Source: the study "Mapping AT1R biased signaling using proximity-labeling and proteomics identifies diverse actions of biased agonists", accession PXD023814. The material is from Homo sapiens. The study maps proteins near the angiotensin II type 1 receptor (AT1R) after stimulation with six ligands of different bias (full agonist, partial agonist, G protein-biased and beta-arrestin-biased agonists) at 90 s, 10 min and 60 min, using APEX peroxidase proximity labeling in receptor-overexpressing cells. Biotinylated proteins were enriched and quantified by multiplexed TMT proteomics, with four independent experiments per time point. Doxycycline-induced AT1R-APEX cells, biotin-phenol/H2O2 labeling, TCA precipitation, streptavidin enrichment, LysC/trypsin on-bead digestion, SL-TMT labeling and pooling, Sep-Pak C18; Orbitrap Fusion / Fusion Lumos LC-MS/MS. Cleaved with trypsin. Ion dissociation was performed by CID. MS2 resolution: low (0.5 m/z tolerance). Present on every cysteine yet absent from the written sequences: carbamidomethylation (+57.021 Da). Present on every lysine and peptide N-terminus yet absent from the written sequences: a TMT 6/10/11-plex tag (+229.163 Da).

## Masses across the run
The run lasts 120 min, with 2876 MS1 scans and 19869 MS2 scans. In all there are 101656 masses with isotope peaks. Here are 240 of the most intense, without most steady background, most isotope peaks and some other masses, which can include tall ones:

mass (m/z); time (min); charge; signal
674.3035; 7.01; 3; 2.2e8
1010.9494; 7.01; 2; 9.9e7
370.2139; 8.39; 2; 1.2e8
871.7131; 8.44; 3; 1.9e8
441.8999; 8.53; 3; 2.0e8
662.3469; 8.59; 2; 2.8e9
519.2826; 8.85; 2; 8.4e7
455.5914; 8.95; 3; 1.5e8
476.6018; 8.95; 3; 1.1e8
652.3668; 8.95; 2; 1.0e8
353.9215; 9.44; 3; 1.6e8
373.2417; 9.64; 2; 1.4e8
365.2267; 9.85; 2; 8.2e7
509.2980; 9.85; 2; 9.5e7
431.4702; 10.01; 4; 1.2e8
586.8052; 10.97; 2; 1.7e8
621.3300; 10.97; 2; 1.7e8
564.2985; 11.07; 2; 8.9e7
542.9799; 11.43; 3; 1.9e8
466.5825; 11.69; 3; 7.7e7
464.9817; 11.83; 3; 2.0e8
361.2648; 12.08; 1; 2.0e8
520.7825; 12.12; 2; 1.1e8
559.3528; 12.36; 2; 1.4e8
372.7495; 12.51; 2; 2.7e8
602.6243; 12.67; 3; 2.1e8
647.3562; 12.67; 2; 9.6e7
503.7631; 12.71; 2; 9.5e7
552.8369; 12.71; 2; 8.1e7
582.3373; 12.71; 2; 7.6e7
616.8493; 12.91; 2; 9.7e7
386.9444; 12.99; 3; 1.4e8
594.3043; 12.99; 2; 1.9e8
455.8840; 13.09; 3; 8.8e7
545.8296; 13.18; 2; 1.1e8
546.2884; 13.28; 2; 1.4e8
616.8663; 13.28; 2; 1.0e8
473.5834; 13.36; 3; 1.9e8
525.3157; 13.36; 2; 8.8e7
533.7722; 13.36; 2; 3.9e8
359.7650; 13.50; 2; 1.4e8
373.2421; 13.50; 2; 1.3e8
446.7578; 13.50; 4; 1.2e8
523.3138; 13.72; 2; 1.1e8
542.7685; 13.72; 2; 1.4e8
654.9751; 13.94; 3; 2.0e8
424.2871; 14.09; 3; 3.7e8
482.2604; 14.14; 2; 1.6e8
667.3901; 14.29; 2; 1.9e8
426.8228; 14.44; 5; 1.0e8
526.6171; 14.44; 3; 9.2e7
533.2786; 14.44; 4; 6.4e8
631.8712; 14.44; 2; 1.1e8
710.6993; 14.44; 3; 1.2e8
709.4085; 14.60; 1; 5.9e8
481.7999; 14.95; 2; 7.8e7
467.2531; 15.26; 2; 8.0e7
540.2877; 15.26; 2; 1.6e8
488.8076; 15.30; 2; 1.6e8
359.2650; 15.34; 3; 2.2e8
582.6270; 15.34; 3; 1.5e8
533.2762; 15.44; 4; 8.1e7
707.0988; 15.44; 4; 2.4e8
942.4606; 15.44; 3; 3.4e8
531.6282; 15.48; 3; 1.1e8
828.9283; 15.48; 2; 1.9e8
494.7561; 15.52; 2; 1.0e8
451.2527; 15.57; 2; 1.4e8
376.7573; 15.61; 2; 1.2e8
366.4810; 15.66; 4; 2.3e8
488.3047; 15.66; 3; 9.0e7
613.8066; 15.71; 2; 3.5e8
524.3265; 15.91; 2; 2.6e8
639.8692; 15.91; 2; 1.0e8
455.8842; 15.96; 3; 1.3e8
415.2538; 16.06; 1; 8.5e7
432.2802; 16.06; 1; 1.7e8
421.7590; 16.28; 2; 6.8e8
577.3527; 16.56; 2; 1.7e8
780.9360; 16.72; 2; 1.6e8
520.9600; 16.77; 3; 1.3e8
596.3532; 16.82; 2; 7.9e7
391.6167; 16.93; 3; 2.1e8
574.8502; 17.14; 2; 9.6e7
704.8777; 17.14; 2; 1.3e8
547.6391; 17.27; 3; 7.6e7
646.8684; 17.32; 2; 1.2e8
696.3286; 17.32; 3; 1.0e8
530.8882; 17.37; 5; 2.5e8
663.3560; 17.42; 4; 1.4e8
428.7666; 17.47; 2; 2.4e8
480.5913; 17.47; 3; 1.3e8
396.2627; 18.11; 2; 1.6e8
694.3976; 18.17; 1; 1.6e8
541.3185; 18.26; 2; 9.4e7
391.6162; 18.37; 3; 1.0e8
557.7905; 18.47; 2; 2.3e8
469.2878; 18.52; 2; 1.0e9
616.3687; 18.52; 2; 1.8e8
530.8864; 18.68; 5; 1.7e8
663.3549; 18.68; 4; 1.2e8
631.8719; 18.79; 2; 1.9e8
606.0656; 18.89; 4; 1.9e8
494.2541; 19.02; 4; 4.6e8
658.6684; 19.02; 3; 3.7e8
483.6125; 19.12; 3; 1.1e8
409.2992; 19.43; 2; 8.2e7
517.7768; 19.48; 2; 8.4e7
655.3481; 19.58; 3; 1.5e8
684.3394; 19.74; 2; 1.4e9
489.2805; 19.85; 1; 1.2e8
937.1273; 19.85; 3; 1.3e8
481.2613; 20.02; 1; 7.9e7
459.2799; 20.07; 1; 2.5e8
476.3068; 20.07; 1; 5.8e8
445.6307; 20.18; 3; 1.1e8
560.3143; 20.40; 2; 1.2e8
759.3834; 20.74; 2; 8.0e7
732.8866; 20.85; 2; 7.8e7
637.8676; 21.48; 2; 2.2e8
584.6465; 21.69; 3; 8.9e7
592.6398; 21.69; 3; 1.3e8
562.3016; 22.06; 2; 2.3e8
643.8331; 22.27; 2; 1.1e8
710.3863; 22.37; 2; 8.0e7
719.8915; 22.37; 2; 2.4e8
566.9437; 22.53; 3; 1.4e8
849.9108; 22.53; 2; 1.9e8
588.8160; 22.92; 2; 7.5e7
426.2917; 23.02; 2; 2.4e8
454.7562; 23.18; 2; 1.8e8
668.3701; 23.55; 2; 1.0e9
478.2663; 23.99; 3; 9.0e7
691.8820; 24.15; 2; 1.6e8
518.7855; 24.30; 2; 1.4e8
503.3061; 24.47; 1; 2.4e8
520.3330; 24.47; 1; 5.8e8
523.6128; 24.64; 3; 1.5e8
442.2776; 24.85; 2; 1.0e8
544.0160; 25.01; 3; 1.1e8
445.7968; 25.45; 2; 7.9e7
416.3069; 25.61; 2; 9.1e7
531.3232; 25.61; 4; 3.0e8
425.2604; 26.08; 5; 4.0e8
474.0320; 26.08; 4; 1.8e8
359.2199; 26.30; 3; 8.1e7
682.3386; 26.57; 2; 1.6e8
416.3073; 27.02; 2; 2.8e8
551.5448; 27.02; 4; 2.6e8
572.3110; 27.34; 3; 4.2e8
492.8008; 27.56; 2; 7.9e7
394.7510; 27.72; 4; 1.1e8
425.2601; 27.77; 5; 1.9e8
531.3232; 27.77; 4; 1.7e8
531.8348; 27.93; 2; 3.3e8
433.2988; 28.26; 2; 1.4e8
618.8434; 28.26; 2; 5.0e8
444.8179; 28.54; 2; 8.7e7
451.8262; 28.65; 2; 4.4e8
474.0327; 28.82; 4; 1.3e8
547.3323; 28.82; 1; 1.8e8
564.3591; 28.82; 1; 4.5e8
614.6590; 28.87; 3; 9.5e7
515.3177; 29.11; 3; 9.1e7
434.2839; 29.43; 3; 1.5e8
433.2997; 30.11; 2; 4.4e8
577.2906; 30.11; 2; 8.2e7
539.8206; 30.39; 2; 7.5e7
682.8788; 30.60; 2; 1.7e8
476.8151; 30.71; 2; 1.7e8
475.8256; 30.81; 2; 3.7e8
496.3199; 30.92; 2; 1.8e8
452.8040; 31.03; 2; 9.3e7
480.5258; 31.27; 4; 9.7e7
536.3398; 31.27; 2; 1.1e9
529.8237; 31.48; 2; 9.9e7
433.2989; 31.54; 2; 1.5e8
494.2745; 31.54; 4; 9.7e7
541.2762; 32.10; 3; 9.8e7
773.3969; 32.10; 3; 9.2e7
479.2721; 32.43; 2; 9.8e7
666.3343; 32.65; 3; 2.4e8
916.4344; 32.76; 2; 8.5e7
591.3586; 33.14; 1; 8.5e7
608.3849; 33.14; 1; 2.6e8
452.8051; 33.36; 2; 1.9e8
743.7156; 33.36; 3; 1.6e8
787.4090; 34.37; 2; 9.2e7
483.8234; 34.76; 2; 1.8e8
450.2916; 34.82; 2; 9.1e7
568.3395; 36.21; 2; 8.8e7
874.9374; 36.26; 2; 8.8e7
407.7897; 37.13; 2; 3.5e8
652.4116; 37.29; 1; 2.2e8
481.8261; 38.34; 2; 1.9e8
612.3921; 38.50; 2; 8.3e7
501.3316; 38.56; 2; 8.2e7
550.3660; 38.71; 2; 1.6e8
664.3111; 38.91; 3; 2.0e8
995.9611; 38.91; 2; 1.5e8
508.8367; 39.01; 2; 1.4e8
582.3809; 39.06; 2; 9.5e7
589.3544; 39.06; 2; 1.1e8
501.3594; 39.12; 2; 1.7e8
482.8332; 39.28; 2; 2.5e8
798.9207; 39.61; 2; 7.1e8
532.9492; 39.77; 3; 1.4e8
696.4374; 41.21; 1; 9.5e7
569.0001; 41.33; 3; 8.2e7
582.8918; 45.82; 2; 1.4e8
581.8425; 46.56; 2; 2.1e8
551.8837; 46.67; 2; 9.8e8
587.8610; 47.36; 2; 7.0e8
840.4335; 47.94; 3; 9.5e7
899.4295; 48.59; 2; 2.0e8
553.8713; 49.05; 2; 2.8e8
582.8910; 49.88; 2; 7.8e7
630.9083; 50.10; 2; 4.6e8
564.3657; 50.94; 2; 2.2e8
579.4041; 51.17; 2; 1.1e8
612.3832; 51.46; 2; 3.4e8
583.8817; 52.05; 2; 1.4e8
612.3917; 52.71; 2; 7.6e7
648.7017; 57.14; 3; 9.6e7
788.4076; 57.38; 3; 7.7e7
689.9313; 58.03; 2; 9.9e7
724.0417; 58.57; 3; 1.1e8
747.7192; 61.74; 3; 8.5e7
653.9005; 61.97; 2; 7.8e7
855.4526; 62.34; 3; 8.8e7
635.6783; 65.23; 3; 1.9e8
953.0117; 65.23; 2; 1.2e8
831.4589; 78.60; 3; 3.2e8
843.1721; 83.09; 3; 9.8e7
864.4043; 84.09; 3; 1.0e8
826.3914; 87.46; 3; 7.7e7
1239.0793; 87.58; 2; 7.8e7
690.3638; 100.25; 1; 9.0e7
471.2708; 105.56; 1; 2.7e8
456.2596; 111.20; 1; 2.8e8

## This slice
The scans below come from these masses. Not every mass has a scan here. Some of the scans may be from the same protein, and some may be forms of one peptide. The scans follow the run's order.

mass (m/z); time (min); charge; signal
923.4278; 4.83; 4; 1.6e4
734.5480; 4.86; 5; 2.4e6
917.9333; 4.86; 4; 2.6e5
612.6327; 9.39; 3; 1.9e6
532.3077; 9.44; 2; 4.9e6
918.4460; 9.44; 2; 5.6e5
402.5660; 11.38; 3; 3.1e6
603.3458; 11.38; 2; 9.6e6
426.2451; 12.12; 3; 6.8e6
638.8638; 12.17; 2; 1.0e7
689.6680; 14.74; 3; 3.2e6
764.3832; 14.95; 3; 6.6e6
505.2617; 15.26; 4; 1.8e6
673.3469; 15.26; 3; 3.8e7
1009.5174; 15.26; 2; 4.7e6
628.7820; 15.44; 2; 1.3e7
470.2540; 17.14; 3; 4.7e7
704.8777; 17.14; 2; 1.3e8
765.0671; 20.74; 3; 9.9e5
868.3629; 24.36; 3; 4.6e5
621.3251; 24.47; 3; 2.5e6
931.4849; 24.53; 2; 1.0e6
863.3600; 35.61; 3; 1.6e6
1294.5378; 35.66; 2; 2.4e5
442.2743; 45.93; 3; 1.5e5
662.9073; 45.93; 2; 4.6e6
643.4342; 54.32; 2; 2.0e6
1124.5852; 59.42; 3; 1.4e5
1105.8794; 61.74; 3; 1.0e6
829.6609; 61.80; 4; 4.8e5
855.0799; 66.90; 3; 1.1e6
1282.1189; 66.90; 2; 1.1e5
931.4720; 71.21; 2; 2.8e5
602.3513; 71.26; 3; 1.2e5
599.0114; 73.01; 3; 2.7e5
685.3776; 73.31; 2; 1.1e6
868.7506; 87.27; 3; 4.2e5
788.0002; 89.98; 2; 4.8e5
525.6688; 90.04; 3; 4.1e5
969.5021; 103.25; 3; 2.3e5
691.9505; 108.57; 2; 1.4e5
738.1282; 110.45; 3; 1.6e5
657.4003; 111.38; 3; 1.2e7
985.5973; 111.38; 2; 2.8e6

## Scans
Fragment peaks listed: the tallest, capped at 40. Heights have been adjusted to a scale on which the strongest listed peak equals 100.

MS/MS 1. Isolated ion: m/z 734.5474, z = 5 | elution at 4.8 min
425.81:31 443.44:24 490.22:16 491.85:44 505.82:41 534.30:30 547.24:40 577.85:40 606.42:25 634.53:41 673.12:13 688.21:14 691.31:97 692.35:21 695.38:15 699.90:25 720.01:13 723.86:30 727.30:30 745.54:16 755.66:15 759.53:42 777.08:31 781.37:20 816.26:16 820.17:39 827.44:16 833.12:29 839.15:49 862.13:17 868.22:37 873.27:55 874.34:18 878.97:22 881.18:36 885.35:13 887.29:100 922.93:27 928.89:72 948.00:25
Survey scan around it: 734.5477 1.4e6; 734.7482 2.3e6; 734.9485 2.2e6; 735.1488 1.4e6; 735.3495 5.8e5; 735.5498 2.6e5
Annotated peaks: 490.22 [y3]; 547.24 [y4]; 691.31 [y6]; 885.35 [y8]; 443.44 [y8(2+)]; 868.22 [y29(3+)]; 688.21 [b5]; 816.26 [b7]; 873.27 [b8]; 505.82 [b9(2+)]; 534.30 [b10(2+)]; 928.89 [b31(3+)]; 948.00 [b32(3+)]; 577.85 [b11(2+) or y11(2+)]; 606.42 [b12(2+) or y12(2+)]; 634.53 [y5 or b13(2+)]; 727.30 [b15(2+) or y15(2+)]; 820.17 [y27(3+) or b27(3+)]; 839.15 [y28(3+) or b28(3+)]; 692.35 [y6+i]; 874.34 [b8+i]
Best hit: DGQGTAGGHGSGGGQRPGGGHGSGGGQGPGDGHGSGGGK
Estimated confidence: 99%
Competing matches: none found
Source protein: Insulin receptor substrate 4 (IRS4, O14654)

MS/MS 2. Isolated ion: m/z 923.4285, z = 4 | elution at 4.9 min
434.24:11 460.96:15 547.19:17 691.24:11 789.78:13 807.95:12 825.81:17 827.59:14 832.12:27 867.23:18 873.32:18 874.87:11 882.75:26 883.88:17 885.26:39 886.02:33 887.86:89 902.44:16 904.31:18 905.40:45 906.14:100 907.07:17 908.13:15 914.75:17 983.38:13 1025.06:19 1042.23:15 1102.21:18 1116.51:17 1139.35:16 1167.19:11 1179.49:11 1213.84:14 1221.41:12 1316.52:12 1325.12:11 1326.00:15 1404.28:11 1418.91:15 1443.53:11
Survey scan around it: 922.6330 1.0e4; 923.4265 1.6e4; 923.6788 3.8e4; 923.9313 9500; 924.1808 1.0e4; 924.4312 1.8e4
Annotated peaks: 547.19 [y4]; 691.24 [y6]; 885.26 [y8]; 827.59 [y27(3+)]; 873.32 [b8]; 1326.00 [b30-H2O(2+)]
Best hit: DGQGTAGGHGSGGGQRPGGGHGSGGGQGPGDGHGSGGGK with a sodium ion in place of a proton (+21.982 Da) (unlocalised)
Estimated confidence: 40%
Competing matches: none found
Source protein: Insulin receptor substrate 4 (IRS4, O14654), if the peptide is right

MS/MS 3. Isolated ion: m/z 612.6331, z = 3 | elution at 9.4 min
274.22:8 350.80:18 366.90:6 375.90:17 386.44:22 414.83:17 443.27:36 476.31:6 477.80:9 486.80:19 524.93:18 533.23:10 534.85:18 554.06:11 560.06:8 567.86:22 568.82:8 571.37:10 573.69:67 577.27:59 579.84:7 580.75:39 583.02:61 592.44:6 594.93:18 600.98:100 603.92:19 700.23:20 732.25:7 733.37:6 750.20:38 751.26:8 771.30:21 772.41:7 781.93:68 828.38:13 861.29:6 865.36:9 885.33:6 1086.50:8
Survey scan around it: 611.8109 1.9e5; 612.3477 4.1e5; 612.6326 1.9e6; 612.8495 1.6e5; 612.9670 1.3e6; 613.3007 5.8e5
Annotated peaks: 750.20 [y8]; 375.90 [y8(2+)]; 476.31 [y10(2+)]; 533.23 [y12(2+)]; 700.23 [b5]; 350.80 [b5(2+)]; 771.30 [b6]; 828.38 [b7]; 414.83 [b7(2+)]; 885.33 [b8]; 443.27 [b8(2+)]; 486.80 [b9(2+)]; 1086.50 [b10]; 592.44 [b11(2+)]; 781.93 [b15(2+)]; 732.25 [y8-H2O]; 477.80 [b9-H2O(2+)]; 534.85 [b10-H2O(2+)]; 865.36 [b17-NH3(2+) or b17-H2O(2+)]; 751.26 [y8+i]; 772.41 [b6+i]
Best hit: GAQDVAGGSNPGAHNPSA
Estimated confidence: 90%
Competing matches: none found
Source protein: Insulin receptor substrate 4 (IRS4, O14654)

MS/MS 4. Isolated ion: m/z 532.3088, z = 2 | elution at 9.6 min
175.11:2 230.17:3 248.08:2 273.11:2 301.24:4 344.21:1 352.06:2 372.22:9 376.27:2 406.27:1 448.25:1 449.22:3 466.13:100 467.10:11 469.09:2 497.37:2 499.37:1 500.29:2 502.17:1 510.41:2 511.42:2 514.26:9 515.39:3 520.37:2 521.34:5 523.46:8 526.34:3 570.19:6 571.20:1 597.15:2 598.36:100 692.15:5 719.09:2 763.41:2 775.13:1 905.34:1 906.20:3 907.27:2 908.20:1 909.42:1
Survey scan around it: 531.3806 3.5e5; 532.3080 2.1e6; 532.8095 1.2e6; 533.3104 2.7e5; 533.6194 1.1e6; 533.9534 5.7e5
Annotated peaks: 175.11 [y1]; 466.13 [y4]; 763.41 [y7]; 301.24 [b1]; 372.22 [b2]; 598.36 [b4]; 449.22 [y4-NH3]; 523.46 [p-H2O(2+)]; 467.10 [y4+i]
Best hit: AAPEPPPR
Estimated confidence: 99%
Competing matches: none found
Source protein: Insulin receptor substrate 4 (IRS4, O14654) (or a close relative)

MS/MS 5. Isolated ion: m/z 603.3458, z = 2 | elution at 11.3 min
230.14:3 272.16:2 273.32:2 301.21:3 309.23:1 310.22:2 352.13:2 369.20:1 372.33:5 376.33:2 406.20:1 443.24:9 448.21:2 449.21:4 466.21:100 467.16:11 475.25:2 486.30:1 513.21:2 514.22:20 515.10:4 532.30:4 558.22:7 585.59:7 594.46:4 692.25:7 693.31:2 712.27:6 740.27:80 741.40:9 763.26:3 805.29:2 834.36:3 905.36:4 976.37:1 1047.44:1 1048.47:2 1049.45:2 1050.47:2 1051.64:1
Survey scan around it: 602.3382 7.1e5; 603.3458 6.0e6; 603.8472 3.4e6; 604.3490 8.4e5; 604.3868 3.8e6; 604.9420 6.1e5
Relative to scan 4, the neutral mass is about 142.07 Da heavier. Recurring here: scan 4's b1, b2, y4 and y7. Moved by the same mass: scan 4's b4 to 740.27 (b6 here).
Annotated peaks: 466.21 [y4]; 692.25 [y6]; 763.26 [y7]; 834.36 [y8]; 905.36 [y9]; 301.21 [b1]; 372.33 [b2]; 443.24 [b3]; 514.22 [b4]; 740.27 [b6]; 449.21 [y4-NH3]; 712.27 [a6]; 594.46 [p-H2O(2+)]; 467.16 [y4+i]; 515.10 [b4+i]; 693.31 [y6+i]; 741.40 [b6+i]
Best hit: AAAAPEPPPR
Estimated confidence: 99%
Competing matches: none found
Source protein: Insulin receptor substrate 4 (IRS4, O14654)

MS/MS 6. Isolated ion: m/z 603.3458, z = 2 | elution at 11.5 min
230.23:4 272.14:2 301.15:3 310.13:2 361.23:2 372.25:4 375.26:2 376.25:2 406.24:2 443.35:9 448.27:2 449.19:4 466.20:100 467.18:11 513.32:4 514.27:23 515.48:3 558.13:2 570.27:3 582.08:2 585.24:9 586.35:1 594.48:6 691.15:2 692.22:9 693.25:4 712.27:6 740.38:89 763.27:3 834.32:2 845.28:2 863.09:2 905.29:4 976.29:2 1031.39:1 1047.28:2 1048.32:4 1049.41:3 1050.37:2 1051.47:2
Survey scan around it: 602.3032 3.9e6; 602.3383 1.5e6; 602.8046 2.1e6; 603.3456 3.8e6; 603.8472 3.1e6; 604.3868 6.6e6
Same precursor as scan 5 and at about the same time. Recurring here: scan 5's b3, b4, b6, y4, y6, y7, y8 and y9.
Annotated peaks: 272.14 [y2]; 466.20 [y4]; 692.22 [y6]; 763.27 [y7]; 834.32 [y8]; 905.29 [y9]; 301.15 [b1]; 372.25 [b2]; 443.35 [b3]; 514.27 [b4]; 740.38 [b6]; 449.19 [y4-NH3]; 712.27 [a6]; 467.18 [y4+i]; 693.25 [y6+i]
Best hit: AAAAPEPPPR
Estimated confidence: 99%
Competing matches: none found
Source protein: Insulin receptor substrate 4 (IRS4, O14654)

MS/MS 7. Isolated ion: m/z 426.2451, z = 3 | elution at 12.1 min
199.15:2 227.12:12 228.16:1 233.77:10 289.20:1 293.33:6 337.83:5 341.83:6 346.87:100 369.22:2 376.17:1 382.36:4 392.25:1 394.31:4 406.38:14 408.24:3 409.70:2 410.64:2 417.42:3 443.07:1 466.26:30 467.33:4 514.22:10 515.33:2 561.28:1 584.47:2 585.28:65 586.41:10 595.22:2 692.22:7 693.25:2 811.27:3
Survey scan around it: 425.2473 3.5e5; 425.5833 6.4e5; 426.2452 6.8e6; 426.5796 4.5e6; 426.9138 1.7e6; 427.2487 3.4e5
Compared with scan 5, this peptide measures about 71.04 Da heavier. Shared peaks include scan 5's b4, y4 and y6. Moved by the same mass: that scan's b6 to 811.27 (b7 here).
Annotated peaks: 466.26 [y4]; 233.77 [y4(2+)]; 595.22 [y5]; 692.22 [y6]; 346.87 [y6(2+)]; 382.36 [y7(2+)]; 514.22 [b4]; 585.28 [b5]; 293.33 [b5(2+)]; 341.83 [b6(2+)]; 811.27 [b7]; 406.38 [b7(2+)]; 337.83 [y6-H2O(2+)]; 467.33 [y4+i]; 515.33 [b4+i]; 586.41 [b5+i]; 693.25 [y6+i]
Best hit: AAAAAPEPPPR
Estimated confidence: 99%
Competing matches: none found
Source protein: Insulin receptor substrate 4 (IRS4, O14654)

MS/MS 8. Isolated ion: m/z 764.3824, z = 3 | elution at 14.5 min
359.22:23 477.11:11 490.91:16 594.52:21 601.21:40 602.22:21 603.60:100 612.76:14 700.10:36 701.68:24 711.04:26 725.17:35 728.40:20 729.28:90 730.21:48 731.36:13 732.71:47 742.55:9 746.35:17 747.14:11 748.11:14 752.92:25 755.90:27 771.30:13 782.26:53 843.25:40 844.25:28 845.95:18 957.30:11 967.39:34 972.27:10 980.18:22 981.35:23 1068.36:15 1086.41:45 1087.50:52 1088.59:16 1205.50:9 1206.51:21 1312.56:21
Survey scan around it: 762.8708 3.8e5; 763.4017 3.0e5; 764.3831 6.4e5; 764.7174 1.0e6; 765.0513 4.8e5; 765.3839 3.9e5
Against scan 3, this peptide measures about 455.25 Da heavier. Shared peaks include scan 3's b5, b6, b10 and b15(2+). Shifted by that mass, divided by the ion's charge: scan 3's y8 to 1205.50 (y12 here), y8(2+) to 603.60 (y12(2+) here).
Annotated peaks: 359.22 [y3]; 729.28 [y7]; 843.25 [y8]; 980.18 [y9]; 490.91 [y9(2+)]; 1205.50 [y12]; 603.60 [y12(2+)]; 732.71 [y15(2+)]; 845.95 [y18(2+)]; 601.21 [b4]; 700.10 [b5]; 771.30 [b6]; 972.27 [b9]; 1086.41 [b10]; 725.17 [b14(2+)]; 782.26 [b15(2+)]; 1068.36 [b10-H2O]; 967.39 [y20(2+) or b19(2+)]; 602.22 [b4+i]; 730.21 [y7+i]; 844.25 [y8+i]
Best hit: GAQDVAGGSNPGAHNPSAN[Deamidated]LAR
Estimated confidence: 55%
Competing matches: GAQDVAGGSNPGAHN[Deamidated]PSANLAR, probability 35%
The peaks do not settle the modification site.
Source protein: Insulin receptor substrate 4 (IRS4, O14654)

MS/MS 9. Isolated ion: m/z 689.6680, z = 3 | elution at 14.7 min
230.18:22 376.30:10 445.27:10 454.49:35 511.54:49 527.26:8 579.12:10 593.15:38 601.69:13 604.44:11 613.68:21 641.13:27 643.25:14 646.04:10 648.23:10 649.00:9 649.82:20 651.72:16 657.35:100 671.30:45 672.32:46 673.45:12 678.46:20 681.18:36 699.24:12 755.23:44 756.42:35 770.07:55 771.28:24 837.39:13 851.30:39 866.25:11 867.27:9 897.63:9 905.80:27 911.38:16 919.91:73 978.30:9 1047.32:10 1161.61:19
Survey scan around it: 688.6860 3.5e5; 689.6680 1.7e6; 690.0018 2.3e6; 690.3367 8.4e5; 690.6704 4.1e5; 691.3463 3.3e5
Annotated peaks: 230.18 [y2]; 755.23 [y6]; 699.24 [y11(2+)]; 445.27 [b2]; 671.30 [b4]; 454.49 [b6(2+)]; 511.54 [b7(2+)]; 593.15 [b8(2+)]; 851.30 [b12(2+)]; 919.91 [b13(2+)]; 643.25 [a4]; 648.23 [b9-NH3(2+) or b9-H2O(2+)]
Best hit: TNPEVHNYQPQYHPN
Estimated confidence: 99%
Competing matches: none found
Source protein: Band 4.1-like protein 4B (EPB41L4B, Q9H329)

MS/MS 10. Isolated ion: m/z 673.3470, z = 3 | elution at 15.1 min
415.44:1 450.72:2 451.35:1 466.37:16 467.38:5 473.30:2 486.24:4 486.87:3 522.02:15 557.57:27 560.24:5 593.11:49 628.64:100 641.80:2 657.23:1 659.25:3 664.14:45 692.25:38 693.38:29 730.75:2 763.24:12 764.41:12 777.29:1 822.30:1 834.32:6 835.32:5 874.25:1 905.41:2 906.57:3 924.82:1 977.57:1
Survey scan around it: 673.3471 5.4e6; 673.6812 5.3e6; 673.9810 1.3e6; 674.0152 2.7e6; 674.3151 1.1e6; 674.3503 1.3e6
Against scan 7, the neutral mass is about 741.31 Da heavier. Shared peaks include that scan's y4 and y6. Moved by the same mass, divided by the ion's charge: that scan's b5(2+) to 664.14 (b14(2+) here).
Annotated peaks: 466.37 [y4]; 692.25 [y6]; 763.24 [y7]; 834.32 [y8]; 905.41 [y9]; 560.24 [y12(2+)]; 522.02 [b10(2+)]; 557.57 [b11(2+)]; 593.11 [b12(2+)]; 628.64 [b13(2+)]; 664.14 [b14(2+)]; 467.38 [y4+i]
Best hit: GDNQAGGAAAAAAAPEPPPR
Estimated confidence: 90%
Competing matches: none found
Source protein: Insulin receptor substrate 4 (IRS4, O14654)

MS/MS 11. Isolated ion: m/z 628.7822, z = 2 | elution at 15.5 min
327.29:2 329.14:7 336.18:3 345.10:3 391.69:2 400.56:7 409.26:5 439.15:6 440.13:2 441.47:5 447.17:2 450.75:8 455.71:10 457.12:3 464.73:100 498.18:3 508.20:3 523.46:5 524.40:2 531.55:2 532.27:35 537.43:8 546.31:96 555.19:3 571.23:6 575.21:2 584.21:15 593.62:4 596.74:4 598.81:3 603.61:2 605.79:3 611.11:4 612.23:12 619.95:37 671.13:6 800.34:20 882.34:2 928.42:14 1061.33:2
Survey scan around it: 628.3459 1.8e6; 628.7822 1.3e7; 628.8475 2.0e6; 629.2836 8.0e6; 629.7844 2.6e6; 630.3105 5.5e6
Annotated peaks: 329.14 [y2]; 457.12 [y3]; 447.17 [b2]; 584.21 [b3]; 800.34 [b5]; 928.42 [b6]; 464.73 [b6(2+)]; 546.31 [b7(2+)]; 439.15 [y3-H2O]; 455.71 [b6-H2O(2+)]; 619.95 [p-H2O(2+)]
Best hit: CGHSEQYF
Estimated confidence: 99%
Competing matches: none found
Source protein: Insulin receptor substrate 4 (IRS4, O14654)

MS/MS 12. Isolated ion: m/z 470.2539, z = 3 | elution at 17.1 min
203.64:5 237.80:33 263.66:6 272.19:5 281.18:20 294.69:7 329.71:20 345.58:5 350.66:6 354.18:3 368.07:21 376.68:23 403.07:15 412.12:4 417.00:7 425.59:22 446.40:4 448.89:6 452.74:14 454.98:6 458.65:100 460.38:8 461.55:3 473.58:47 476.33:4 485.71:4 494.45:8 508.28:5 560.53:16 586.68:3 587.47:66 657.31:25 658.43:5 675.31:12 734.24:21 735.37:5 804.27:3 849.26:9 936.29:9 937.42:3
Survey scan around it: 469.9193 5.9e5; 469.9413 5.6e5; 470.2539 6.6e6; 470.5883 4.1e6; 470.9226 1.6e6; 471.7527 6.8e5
Annotated peaks: 473.58 [y2]; 560.53 [y3]; 281.18 [y3(2+)]; 675.31 [y4]; 412.12 [y5(2+)]; 587.47 [b3]; 734.24 [b4]; 368.07 [b4(2+)]; 849.26 [b5]; 425.59 [b5(2+)]; 936.29 [b6]; 508.28 [b7-H2O(2+)]; 403.07 [y5-H2O(2+) or y5-NH3(2+)]; 735.37 [b4+i]; 937.42 [b6+i]
Best hit: DNQFDSPK
Estimated confidence: 99%
Competing matches: none found
Source protein: Insulin receptor substrate 4 (IRS4, O14654)

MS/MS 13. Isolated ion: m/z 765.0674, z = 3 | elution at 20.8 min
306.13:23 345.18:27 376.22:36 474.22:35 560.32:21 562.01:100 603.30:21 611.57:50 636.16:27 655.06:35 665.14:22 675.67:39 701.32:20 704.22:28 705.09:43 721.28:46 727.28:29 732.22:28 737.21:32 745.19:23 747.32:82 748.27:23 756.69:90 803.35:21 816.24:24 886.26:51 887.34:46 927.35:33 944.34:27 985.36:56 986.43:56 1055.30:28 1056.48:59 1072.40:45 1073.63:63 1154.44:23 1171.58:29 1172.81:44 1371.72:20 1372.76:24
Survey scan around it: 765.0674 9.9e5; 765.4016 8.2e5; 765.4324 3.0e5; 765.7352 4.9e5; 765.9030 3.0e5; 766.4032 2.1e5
Annotated peaks: 745.19 [y6]; 816.24 [y7]; 944.34 [y8]; 1072.40 [y9]; 1171.58 [y10]; 655.06 [y11(2+)]; 704.22 [y12(2+)]; 886.26 [b6]; 985.36 [b7]; 562.01 [b8(2+)]; 611.57 [b9(2+)]; 675.67 [b10(2+)]; 727.28 [y6-H2O]; 1055.30 [y9-NH3]; 1154.44 [y10-NH3]
Best hit: NVENAEVHVQQANQQLSR
Estimated confidence: 90%
Competing matches: none found
Source protein: Syntaxin-7 (STX7, O15400)

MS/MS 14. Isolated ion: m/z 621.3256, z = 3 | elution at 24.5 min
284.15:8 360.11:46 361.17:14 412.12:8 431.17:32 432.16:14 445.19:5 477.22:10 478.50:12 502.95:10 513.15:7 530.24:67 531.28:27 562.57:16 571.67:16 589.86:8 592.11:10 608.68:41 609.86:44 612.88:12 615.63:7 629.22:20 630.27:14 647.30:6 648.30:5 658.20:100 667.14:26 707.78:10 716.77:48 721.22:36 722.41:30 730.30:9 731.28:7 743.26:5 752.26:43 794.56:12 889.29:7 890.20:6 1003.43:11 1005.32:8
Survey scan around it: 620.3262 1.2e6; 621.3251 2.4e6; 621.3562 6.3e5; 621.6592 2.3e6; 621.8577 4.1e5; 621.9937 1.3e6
Annotated peaks: 360.11 [y3]; 431.17 [y4]; 530.24 [y5]; 629.22 [y6]; 730.30 [y7]; 571.67 [y11(2+)]; 592.11 [b3]; 721.22 [b4]; 889.29 [b6]; 445.19 [b6(2+)]; 502.95 [b7(2+)]; 667.14 [b10(2+)]; 716.77 [b11(2+)]; 752.26 [b12(2+)]; 513.15 [y5-NH3]; 361.17 [y3+i]; 531.28 [y5+i]
Best hit: FSQEPADQTVVAGQR
Estimated confidence: 99%
Competing matches: none found
Source protein: Kin of IRRE-like protein 1 (KIRREL1, Q96J84)

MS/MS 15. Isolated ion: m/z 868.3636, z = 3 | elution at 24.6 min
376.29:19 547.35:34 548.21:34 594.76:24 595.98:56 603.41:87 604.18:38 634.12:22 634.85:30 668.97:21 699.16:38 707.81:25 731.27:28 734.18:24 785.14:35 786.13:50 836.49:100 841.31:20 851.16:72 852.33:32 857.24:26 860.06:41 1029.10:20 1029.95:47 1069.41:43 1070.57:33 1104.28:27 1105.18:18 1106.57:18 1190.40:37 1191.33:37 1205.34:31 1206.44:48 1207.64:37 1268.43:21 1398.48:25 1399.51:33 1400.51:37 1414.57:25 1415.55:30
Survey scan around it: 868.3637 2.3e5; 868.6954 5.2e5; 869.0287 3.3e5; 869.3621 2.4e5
Annotated peaks: 547.35 [y6]; 1205.34 [y11]; 603.41 [y11(2+)]; 668.97 [y12(2+)]; 836.49 [y15(2+)]; 731.27 [b4]; 1104.28 [b9]; 634.12 [b10(2+)]; 1398.48 [b11]; 1029.10 [b16(2+)]; 857.24 [b6-H2O]; 1105.18 [b9+i]
Best hit: EDQEGSGGDYMPM[Oxidation]NNWGSGNGR
Estimated confidence: 75%
Competing matches: EDQEGSGGDYM[Oxidation]PMNNWGSGNGR, probability 10%
The peaks do not settle the modification site.
Source protein: Insulin receptor substrate 4 (IRS4, O14654)

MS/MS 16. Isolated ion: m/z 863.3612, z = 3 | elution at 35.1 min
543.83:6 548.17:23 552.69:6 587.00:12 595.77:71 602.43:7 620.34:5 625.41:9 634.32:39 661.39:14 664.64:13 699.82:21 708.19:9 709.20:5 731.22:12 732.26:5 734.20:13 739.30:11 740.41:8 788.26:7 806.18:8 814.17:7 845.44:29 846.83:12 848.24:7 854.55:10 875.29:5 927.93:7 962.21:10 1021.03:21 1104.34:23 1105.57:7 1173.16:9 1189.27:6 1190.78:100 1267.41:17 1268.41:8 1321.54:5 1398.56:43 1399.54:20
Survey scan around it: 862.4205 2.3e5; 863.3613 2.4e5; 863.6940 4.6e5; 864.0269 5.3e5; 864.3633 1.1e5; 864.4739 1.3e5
Annotated peaks: 548.17 [y6]; 734.20 [y7]; 848.24 [y8]; 962.21 [y9]; 595.77 [y11(2+)]; 1321.54 [y12]; 661.39 [y12(2+)]; 731.22 [b4]; 788.26 [b5]; 875.29 [b6]; 1104.34 [b9]; 552.69 [b9(2+)]; 1267.41 [b10]; 634.32 [b10(2+)]; 1398.56 [b11]; 699.82 [b11(2+)]; 927.93 [b15(2+)]; 1021.03 [b16(2+)]; 739.30 [b12-H2O(2+)]; 732.26 [b4+i]; 1268.41 [b10+i]; 1399.54 [b11+i]
Best hit: EDQEGSGGDYMPMNNWGSGN[Deamidated]GR
Estimated confidence: 85%
Competing matches: none found
Source protein: Insulin receptor substrate 4 (IRS4, O14654)

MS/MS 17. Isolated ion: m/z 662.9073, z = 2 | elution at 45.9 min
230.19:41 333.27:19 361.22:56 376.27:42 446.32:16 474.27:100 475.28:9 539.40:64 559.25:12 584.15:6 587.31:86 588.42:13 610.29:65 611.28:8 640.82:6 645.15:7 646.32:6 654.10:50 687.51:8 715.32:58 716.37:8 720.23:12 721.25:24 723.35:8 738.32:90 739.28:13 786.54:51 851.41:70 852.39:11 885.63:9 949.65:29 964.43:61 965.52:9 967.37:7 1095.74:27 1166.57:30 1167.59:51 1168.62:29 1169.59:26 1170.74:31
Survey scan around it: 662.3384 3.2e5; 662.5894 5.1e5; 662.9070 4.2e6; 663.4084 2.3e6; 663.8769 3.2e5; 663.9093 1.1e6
Annotated peaks: 376.27 [y1]; 539.40 [y2]; 610.29 [y3]; 738.32 [y4]; 851.41 [y5]; 964.43 [y6]; 361.22 [b1]; 474.27 [b2]; 587.31 [b3]; 715.32 [b4]; 786.54 [b5]; 949.65 [b6]; 721.25 [y4-NH3]; 333.27 [a1]; 446.32 [a2]; 559.25 [a3]; 687.51 [a4]; 654.10 [p-H2O(2+)]; 475.28 [b2+i]; 588.42 [b3+i]; 611.28 [y3+i]; 716.37 [b4+i]; 739.28 [y4+i]; 852.39 [y5+i]; 965.52 [y6+i]
Best hit: MLIQAYK
Estimated confidence: 99%
Competing matches: none found
Source protein: Glutathione S-transferase LANCL1 (LANCL1, O43813)

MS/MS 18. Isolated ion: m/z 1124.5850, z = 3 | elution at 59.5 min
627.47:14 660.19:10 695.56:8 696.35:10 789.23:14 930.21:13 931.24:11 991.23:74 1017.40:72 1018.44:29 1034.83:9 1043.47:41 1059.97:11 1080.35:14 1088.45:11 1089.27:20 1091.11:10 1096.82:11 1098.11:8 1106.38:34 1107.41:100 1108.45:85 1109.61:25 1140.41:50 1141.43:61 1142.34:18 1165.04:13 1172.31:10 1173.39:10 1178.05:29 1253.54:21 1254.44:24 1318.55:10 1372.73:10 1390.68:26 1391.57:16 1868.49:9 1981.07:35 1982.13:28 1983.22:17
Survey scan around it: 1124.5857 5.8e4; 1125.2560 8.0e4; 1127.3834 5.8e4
Annotated peaks: 1043.47 [y9]; 1172.31 [y10]; 1981.07 [y18]; 991.23 [y18(2+)]; 1059.97 [y19(2+)]; 1178.05 [y21(2+)]; 660.19 [b4]; 789.23 [b5]; 1017.40 [b7]; 1253.54 [b9]; 627.47 [b9(2+)]; 1390.68 [b10]; 1165.04 [b19(2+)]; 1091.11 [b18-H2O(2+)]; 1318.55 [b22-H2O(2+)]; 1088.45 [a8]; 696.35 [b17(3+) or b10(2+)]; 1372.73 [y12 or b10-H2O]; 1018.44 [b7+i]; 1391.57 [b10+i]; 1982.13 [y18+i]
Best hit: ETSIELDVHHPPTVTLSIEPQTVQEGER via the M+1 peak
Estimated confidence: 90%
Competing matches: none found
Source protein: Kin of IRRE-like protein 1 (KIRREL1, Q96J84)

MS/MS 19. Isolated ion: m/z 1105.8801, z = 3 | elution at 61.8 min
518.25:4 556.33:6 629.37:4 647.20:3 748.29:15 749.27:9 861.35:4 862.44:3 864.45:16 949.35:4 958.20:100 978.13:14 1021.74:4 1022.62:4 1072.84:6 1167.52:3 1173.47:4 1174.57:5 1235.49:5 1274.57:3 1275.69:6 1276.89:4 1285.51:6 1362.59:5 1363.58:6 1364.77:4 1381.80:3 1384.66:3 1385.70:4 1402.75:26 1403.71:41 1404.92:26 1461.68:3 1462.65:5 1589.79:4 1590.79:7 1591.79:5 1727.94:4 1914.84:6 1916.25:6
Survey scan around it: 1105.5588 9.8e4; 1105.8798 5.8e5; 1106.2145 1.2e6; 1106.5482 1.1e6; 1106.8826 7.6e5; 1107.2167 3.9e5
Annotated peaks: 518.25 [y4]; 647.20 [y5]; 748.29 [y6]; 861.35 [y7]; 1362.59 [y11]; 1461.68 [y12]; 1589.79 [y13]; 1021.74 [y17(2+)]; 556.33 [b3]; 1173.47 [b8]; 1274.57 [b9]; 1402.75 [b10]; 864.45 [b13(2+)]; 1384.66 [b10-H2O]; 1385.70 [b10-NH3]; 1275.69 [b20-H2O(2+)]; 749.27 [y6+i]
Best hit: NLVSWESQTQPQVQVQDEEITEDDLR
Estimated confidence: 90%
Competing matches: none found
Source protein: Syntaxin-7 (STX7, O15400)

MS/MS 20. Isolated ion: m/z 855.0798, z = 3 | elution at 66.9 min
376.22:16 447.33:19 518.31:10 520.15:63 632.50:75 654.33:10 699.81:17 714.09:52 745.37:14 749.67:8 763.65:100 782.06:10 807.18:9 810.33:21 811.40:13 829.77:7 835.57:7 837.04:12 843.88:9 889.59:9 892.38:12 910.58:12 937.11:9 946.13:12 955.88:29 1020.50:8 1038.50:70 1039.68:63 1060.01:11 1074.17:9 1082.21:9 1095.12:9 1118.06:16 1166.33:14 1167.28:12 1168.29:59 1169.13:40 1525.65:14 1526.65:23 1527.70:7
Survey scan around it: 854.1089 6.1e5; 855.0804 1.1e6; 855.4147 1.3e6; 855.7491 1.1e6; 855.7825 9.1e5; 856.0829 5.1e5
Annotated peaks: 654.33 [y7]; 810.33 [y8]; 1038.50 [y10]; 520.15 [y10(2+)]; 699.81 [y13(2+)]; 807.18 [b5]; 1166.33 [b8]; 632.50 [b9(2+)]; 714.09 [b10(2+)]; 1525.65 [b11]; 763.65 [b11(2+)]; 955.88 [b14(2+)]; 1082.21 [b17(2+)]; 1168.29 [b19(2+)]; 1020.50 [y10-H2O]; 811.40 [y8+i]; 1167.28 [b8+i]
Best hit: AFDEDEDDPYVPMRPGVATPL
Estimated confidence: 90%
Competing matches: none found
Source protein: Insulin receptor substrate 4 (IRS4, O14654)

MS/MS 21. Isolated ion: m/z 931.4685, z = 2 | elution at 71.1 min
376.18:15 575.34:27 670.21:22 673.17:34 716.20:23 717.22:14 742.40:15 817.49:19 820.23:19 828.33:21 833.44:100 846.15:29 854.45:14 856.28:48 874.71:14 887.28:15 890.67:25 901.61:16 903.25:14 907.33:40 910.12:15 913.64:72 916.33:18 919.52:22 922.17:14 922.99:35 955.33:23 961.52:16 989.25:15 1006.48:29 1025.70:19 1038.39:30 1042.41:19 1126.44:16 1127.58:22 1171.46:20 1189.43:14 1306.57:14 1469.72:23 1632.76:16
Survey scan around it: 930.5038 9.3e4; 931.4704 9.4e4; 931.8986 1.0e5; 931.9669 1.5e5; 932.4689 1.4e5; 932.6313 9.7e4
Annotated peaks: 673.17 [y6]; 820.23 [y7]; 907.33 [y8]; 1006.48 [y9]; 1306.57 [y11]; 1469.72 [y12]; 670.21 [b3]; 856.28 [b4]; 955.33 [b5]; 1042.41 [b6]; 1189.43 [b7]; 1171.46 [b7-H2O]; 828.33 [a4]; 922.17 [p-H2O(2+)]
Best hit: YYNWVSFPGCLAR
Estimated confidence: 99%
Competing matches: none found
Source protein: Vascular endothelial growth factor receptor 3 (FLT4, P35916)

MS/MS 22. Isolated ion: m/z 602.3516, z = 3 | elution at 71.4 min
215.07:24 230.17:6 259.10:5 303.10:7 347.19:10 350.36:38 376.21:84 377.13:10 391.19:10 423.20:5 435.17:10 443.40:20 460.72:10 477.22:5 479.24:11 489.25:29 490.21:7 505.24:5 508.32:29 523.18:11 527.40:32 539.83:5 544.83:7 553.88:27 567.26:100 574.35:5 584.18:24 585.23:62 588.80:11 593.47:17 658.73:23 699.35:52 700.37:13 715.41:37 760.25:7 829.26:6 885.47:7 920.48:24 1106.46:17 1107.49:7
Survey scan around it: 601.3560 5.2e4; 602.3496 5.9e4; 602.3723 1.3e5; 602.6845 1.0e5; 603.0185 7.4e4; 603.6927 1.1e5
Annotated peaks: 376.21 [y1]; 489.25 [y2]; 699.35 [y4]; 350.36 [y4(2+)]; 885.47 [y5]; 443.40 [y5(2+)]; 523.18 [y6(2+)]; 760.25 [b5]; 920.48 [b6]; 460.72 [b6(2+)]; 1106.46 [b7]; 553.88 [b7(2+)]; 658.73 [b9(2+)]; 715.41 [b10(2+)]; 544.83 [b7-H2O(2+)]; 593.47 [b8-H2O(2+)]; 303.10 [a1]; 377.13 [y1+i]; 490.21 [y2+i]; 700.37 [y4+i]; 1107.49 [b7+i]
Best hit: TTSQLCWPLLK
Estimated confidence: 99%
Competing matches: none found
Source protein: Exportin-5 (XPO5, Q9HAV4)

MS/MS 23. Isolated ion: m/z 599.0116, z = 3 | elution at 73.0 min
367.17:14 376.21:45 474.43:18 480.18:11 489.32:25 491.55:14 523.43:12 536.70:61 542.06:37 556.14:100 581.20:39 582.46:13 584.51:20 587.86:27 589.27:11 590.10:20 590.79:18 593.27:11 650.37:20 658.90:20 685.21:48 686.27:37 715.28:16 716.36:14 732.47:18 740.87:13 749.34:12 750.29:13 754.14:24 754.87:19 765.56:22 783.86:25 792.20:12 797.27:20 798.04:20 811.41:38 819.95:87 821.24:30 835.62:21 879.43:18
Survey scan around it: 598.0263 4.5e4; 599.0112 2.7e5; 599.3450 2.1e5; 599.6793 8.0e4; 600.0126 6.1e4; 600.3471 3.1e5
Annotated peaks: 685.21 [y6]; 715.28 [y13(2+)]; 367.17 [b1]; 650.37 [b4]; 749.34 [b5]; 556.14 [b8(2+)]; 811.41 [b13(2+)]; 480.18 [b2 or b7(2+)]
Best hit: HLGLVPLEPGGWLR, carrying a sodium ion in place of a proton (+21.982 Da) at an undetermined site
Estimated confidence: 90%
Competing matches: none found
Source protein: Insulin receptor substrate 4 (IRS4, O14654)

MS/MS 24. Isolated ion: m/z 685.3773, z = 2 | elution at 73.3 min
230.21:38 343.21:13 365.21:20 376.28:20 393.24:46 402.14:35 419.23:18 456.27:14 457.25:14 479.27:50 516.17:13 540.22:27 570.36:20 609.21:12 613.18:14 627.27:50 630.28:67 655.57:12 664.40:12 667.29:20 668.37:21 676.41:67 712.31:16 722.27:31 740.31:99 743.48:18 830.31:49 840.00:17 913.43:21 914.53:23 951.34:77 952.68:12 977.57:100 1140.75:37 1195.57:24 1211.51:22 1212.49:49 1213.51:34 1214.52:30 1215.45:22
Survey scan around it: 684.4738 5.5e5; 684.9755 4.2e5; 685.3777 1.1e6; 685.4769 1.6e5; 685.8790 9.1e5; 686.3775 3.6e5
Annotated peaks: 419.23 [y3]; 630.28 [y5]; 743.48 [y6]; 830.31 [y7]; 977.57 [y8]; 393.24 [b1]; 540.22 [b2]; 627.27 [b3]; 740.31 [b4]; 951.34 [b6]; 1195.57 [b8]; 516.17 [y4-NH3]; 613.18 [y5-NH3]; 609.21 [b3-H2O]; 722.27 [b4-H2O]; 365.21 [a1]; 712.31 [a4]; 676.41 [p-H2O(2+)]
Best hit: YFSLPNPFR
Estimated confidence: 99%
Competing matches: none found
Source protein: Insulin receptor substrate 4 (IRS4, O14654)

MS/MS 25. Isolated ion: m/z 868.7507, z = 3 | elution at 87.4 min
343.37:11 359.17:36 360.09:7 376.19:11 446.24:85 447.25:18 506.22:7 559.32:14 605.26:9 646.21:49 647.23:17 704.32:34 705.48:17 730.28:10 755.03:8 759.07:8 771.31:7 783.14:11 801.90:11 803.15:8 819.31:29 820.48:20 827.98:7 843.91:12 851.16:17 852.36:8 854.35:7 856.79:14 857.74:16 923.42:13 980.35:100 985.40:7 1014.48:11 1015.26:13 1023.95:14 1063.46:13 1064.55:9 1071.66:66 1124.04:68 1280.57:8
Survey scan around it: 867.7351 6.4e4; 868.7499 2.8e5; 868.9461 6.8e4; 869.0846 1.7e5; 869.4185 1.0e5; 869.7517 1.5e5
Annotated peaks: 359.17 [y3]; 446.24 [y4]; 559.32 [y5]; 646.21 [y6]; 771.31 [y13(2+)]; 343.37 [b1]; 506.22 [b2]; 605.26 [b3]; 704.32 [b4]; 819.31 [b5]; 1063.46 [b7]; 923.42 [b13(2+)]; 980.35 [b14(2+)]; 1023.95 [b15(2+)]; 856.79 [b12-H2O(2+)]; 1014.48 [b15-H2O(2+)]; 360.09 [y3+i]; 447.25 [y4+i]; 647.23 [y6+i]; 705.48 [b4+i]; 820.48 [b5+i]; 1064.55 [b7+i]
Best hit: IYVVDPFSECCMDISLSPSR
Estimated confidence: 99%
Competing matches: none found
Source protein: Insulin receptor substrate 4 (IRS4, O14654)

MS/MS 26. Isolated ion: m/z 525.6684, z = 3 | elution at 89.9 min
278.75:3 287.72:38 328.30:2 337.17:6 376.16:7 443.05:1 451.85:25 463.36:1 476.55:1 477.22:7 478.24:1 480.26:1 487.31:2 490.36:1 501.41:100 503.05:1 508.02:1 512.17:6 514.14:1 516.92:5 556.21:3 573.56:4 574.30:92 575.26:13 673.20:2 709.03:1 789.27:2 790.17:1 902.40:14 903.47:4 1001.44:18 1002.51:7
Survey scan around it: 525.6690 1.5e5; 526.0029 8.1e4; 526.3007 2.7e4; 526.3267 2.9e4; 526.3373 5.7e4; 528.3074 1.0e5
Annotated peaks: 376.16 [y1]; 477.22 [y2]; 574.30 [y3]; 287.72 [y3(2+)]; 337.17 [y4(2+)]; 789.27 [b5]; 902.40 [b6]; 451.85 [b6(2+)]; 1001.44 [b7]; 501.41 [b7(2+)]; 556.21 [y3-H2O]; 478.24 [y2+i]; 575.26 [y3+i]; 790.17 [b5+i]; 903.47 [b6+i]; 1002.51 [b7+i]
Best hit: FLADLLVPTK
Estimated confidence: 99%
Competing matches: none found
Source protein: Glutathione S-transferase LANCL1 (LANCL1, O43813)

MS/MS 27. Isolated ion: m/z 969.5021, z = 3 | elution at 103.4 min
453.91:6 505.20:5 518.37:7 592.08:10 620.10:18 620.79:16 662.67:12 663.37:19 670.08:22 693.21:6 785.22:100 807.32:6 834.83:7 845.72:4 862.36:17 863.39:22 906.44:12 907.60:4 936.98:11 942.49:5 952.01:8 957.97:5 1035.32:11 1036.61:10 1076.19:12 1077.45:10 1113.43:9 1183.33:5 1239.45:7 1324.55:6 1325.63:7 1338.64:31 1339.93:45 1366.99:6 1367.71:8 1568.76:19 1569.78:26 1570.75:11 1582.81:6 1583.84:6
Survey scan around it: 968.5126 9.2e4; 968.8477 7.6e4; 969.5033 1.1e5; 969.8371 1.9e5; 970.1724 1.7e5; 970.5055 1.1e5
Annotated peaks: 1113.43 [y10]; 1324.55 [y12]; 662.67 [y12(2+)]; 1568.76 [y14]; 785.22 [y14(2+)]; 863.39 [y16(2+)]; 693.21 [b4]; 807.32 [b5]; 906.44 [b6]; 518.37 [b7(2+)]; 1239.45 [b9]; 1338.64 [b10]; 670.08 [b10(2+)]; 1582.81 [b12]; 936.98 [y17(2+) or b15-H2O(2+)]; 907.60 [b6+i]; 1583.84 [b12+i]
Best hit: SNYVNVEFGVPFPNPANDLSDLLR
Estimated confidence: 90%
Competing matches: none found
Source protein: Insulin receptor substrate 4 (IRS4, O14654)

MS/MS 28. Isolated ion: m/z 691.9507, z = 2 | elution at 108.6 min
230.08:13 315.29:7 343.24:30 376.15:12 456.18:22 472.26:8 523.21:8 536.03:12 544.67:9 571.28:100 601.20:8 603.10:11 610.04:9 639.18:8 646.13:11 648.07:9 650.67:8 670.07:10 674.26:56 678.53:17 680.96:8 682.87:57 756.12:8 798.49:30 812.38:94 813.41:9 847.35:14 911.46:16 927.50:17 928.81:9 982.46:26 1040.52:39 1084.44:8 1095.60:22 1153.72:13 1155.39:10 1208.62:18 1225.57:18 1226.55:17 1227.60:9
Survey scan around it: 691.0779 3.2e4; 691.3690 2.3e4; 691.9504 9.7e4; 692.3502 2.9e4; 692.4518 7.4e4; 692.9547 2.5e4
Annotated peaks: 472.26 [y4]; 812.38 [y7]; 927.50 [y8]; 1040.52 [y9]; 343.24 [b1]; 456.18 [b2]; 571.28 [b3]; 798.49 [b5]; 911.46 [b6]; 982.46 [b7]; 1095.60 [b8]; 1208.62 [b9]; 315.29 [a1]; 682.87 [p-H2O(2+)]; 813.41 [y7+i]
Best hit: LLDNLLALIR
Estimated confidence: 99%
Competing matches: none found
Source protein: Exportin-5 (XPO5, Q9HAV4)

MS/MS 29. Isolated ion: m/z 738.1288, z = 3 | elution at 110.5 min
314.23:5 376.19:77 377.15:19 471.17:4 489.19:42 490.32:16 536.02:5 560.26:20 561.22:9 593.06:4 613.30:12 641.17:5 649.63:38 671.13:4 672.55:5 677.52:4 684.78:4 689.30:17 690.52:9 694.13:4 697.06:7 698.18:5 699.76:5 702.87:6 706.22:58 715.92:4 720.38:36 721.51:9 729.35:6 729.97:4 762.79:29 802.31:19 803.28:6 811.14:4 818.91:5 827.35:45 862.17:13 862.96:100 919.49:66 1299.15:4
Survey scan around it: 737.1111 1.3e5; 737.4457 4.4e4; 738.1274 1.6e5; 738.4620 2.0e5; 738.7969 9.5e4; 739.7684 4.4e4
Annotated peaks: 376.19 [y1]; 489.19 [y2]; 560.26 [y3]; 689.30 [y4]; 802.31 [y5]; 641.17 [b4]; 649.63 [b10(2+)]; 706.22 [b11(2+)]; 762.79 [b12(2+)]; 827.35 [b13(2+)]; 862.96 [b14(2+)]; 919.49 [b15(2+)]; 471.17 [y2-H2O]; 613.30 [a4]; 377.15 [y1+i]; 490.32 [y2+i]; 561.22 [y3+i]; 803.28 [y5+i]
Best hit: VQALTTNLNLILEALK
Estimated confidence: 90%
Competing matches: none found
Source protein: La-related protein 1B (LARP1B, Q659C4)

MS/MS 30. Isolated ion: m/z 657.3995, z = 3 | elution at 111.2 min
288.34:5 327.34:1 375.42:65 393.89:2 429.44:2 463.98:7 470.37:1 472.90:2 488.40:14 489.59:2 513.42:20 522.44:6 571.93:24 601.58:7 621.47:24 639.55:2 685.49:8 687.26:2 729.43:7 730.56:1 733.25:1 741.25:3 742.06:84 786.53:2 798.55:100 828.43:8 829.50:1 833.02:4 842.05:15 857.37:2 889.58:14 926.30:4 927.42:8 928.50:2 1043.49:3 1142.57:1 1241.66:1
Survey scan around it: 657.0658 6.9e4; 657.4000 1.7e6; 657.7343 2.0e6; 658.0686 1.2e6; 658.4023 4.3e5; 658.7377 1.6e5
Annotated peaks: 288.34 [y2]; 375.42 [y3]; 488.40 [y4]; 601.58 [y5]; 729.43 [y6]; 828.43 [y7]; 687.26 [b4]; 1043.49 [b8]; 522.44 [b8(2+)]; 1142.57 [b9]; 571.93 [b9(2+)]; 1241.66 [b10]; 621.47 [b10(2+)]; 685.49 [b11(2+)]; 742.06 [b12(2+)]; 798.55 [b13(2+)]; 842.05 [b14(2+)]; 513.42 [b8-H2O(2+)]; 833.02 [b14-H2O(2+)]; 889.58 [b15-H2O(2+)]; 489.59 [y4+i]; 730.56 [y6+i]; 829.50 [y7+i]
Best hit: LNTEVASVVVQLLSIR
Estimated confidence: 99%
Competing matches: none found
Source protein: Insulin receptor substrate 4 (IRS4, O14654)

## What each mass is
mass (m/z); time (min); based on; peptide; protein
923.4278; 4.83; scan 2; DGQGTAGGHGSGGGQRPGGGHGSGGGQGPGDGHGSGGGK plus a sodium ion in place of a proton (+21.982 Da), site not determined (only a guess); IRS4, if the peptide is right
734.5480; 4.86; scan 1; DGQGTAGGHGSGGGQRPGGGHGSGGGQGPGDGHGSGGGK; IRS4
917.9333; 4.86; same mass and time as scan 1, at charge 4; DGQGTAGGHGSGGGQRPGGGHGSGGGQGPGDGHGSGGGK; IRS4
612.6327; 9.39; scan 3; GAQDVAGGSNPGAHNPSA; IRS4
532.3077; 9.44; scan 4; AAPEPPPR; IRS4 (or a close relative)
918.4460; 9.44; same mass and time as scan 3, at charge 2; GAQDVAGGSNPGAHNPSA; IRS4
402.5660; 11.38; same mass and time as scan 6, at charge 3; AAAAPEPPPR; IRS4
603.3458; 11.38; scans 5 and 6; AAAAPEPPPR; IRS4
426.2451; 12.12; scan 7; AAAAAPEPPPR; IRS4
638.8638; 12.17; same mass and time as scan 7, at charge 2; AAAAAPEPPPR; IRS4
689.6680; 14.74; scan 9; TNPEVHNYQPQYHPN; EPB41L4B
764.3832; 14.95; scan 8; GAQDVAGGSNPGAHNPSAN[Deamidated]LAR (site uncertain); IRS4
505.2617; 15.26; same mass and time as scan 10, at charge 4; GDNQAGGAAAAAAAPEPPPR; IRS4
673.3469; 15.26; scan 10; GDNQAGGAAAAAAAPEPPPR; IRS4
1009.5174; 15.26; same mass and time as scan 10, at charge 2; GDNQAGGAAAAAAAPEPPPR; IRS4
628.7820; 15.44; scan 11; CGHSEQYF; IRS4
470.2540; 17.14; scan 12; DNQFDSPK; IRS4
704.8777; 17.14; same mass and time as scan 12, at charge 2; DNQFDSPK; IRS4
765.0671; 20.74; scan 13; NVENAEVHVQQANQQLSR; STX7
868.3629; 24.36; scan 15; EDQEGSGGDYMPM[Oxidation]NNWGSGNGR (site uncertain); IRS4
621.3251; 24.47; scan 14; FSQEPADQTVVAGQR; KIRREL1
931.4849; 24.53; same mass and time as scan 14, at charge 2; FSQEPADQTVVAGQR; KIRREL1
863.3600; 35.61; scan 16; EDQEGSGGDYMPMNNWGSGN[Deamidated]GR; IRS4
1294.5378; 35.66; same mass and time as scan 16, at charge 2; EDQEGSGGDYMPMNNWGSGN[Deamidated]GR; IRS4
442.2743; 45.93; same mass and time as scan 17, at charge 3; MLIQAYK; LANCL1
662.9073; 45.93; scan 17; MLIQAYK; LANCL1
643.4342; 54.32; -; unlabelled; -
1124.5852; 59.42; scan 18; ETSIELDVHHPPTVTLSIEPQTVQEGER via the M+1 peak; KIRREL1
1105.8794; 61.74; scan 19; NLVSWESQTQPQVQVQDEEITEDDLR; STX7
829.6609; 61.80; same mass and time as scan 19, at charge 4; NLVSWESQTQPQVQVQDEEITEDDLR; STX7
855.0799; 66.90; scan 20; AFDEDEDDPYVPMRPGVATPL; IRS4
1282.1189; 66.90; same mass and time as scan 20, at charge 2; AFDEDEDDPYVPMRPGVATPL; IRS4
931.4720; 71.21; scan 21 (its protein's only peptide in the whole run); YYNWVSFPGCLAR; FLT4 (rests on one peptide)
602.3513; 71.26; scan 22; TTSQLCWPLLK; XPO5
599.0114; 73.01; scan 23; HLGLVPLEPGGWLR, carrying a sodium ion in place of a proton (+21.982 Da) at an undetermined site; IRS4
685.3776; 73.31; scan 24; YFSLPNPFR; IRS4
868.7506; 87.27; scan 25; IYVVDPFSECCMDISLSPSR; IRS4
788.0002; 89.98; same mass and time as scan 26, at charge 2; FLADLLVPTK; LANCL1
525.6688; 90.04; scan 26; FLADLLVPTK; LANCL1
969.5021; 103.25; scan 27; SNYVNVEFGVPFPNPANDLSDLLR; IRS4
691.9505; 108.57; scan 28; LLDNLLALIR; XPO5
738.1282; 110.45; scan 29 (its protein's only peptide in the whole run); VQALTTNLNLILEALK; LARP1B (rests on one peptide)
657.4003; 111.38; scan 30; LNTEVASVVVQLLSIR; IRS4
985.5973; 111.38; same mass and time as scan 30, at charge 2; LNTEVASVVVQLLSIR; IRS4

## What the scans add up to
- Scans 1, 3, 4, 5, 6, 7, 8, 10, 11, 12, 15, 16, 20, 23, 24, 25, 27 and 30: 16 peptides of Insulin receptor substrate 4 (IRS4, O14654). These scans cover residues 268-283, 285-292, 360-373, 478-499, 548-586, 691-711, 808-816, 957-980, 1045-1064, 1177-1218 and 1247-1254 of its 1257 residues. 1 of the peptides could also come from a close relative. Scan 2 may belong here too.
- Scans 13 and 19: 2 peptides of Syntaxin-7 (STX7, O15400). These scans cover residues 141-166 and 209-226 of its 261 residues.
- Scans 14 and 18: 2 peptides of Kin of IRRE-like protein 1 (KIRREL1, Q96J84). These scans cover residues 23-37 and 212-239 of its 757 residues.
- Scans 17 and 26: 2 peptides of Glutathione S-transferase LANCL1 (LANCL1, O43813). These scans cover residues 285-291 and 382-391 of its 399 residues.
- Scans 22 and 28: 2 peptides of Exportin-5 (XPO5, Q9HAV4). These scans cover residues 772-781 and 1047-1057 of its 1204 residues.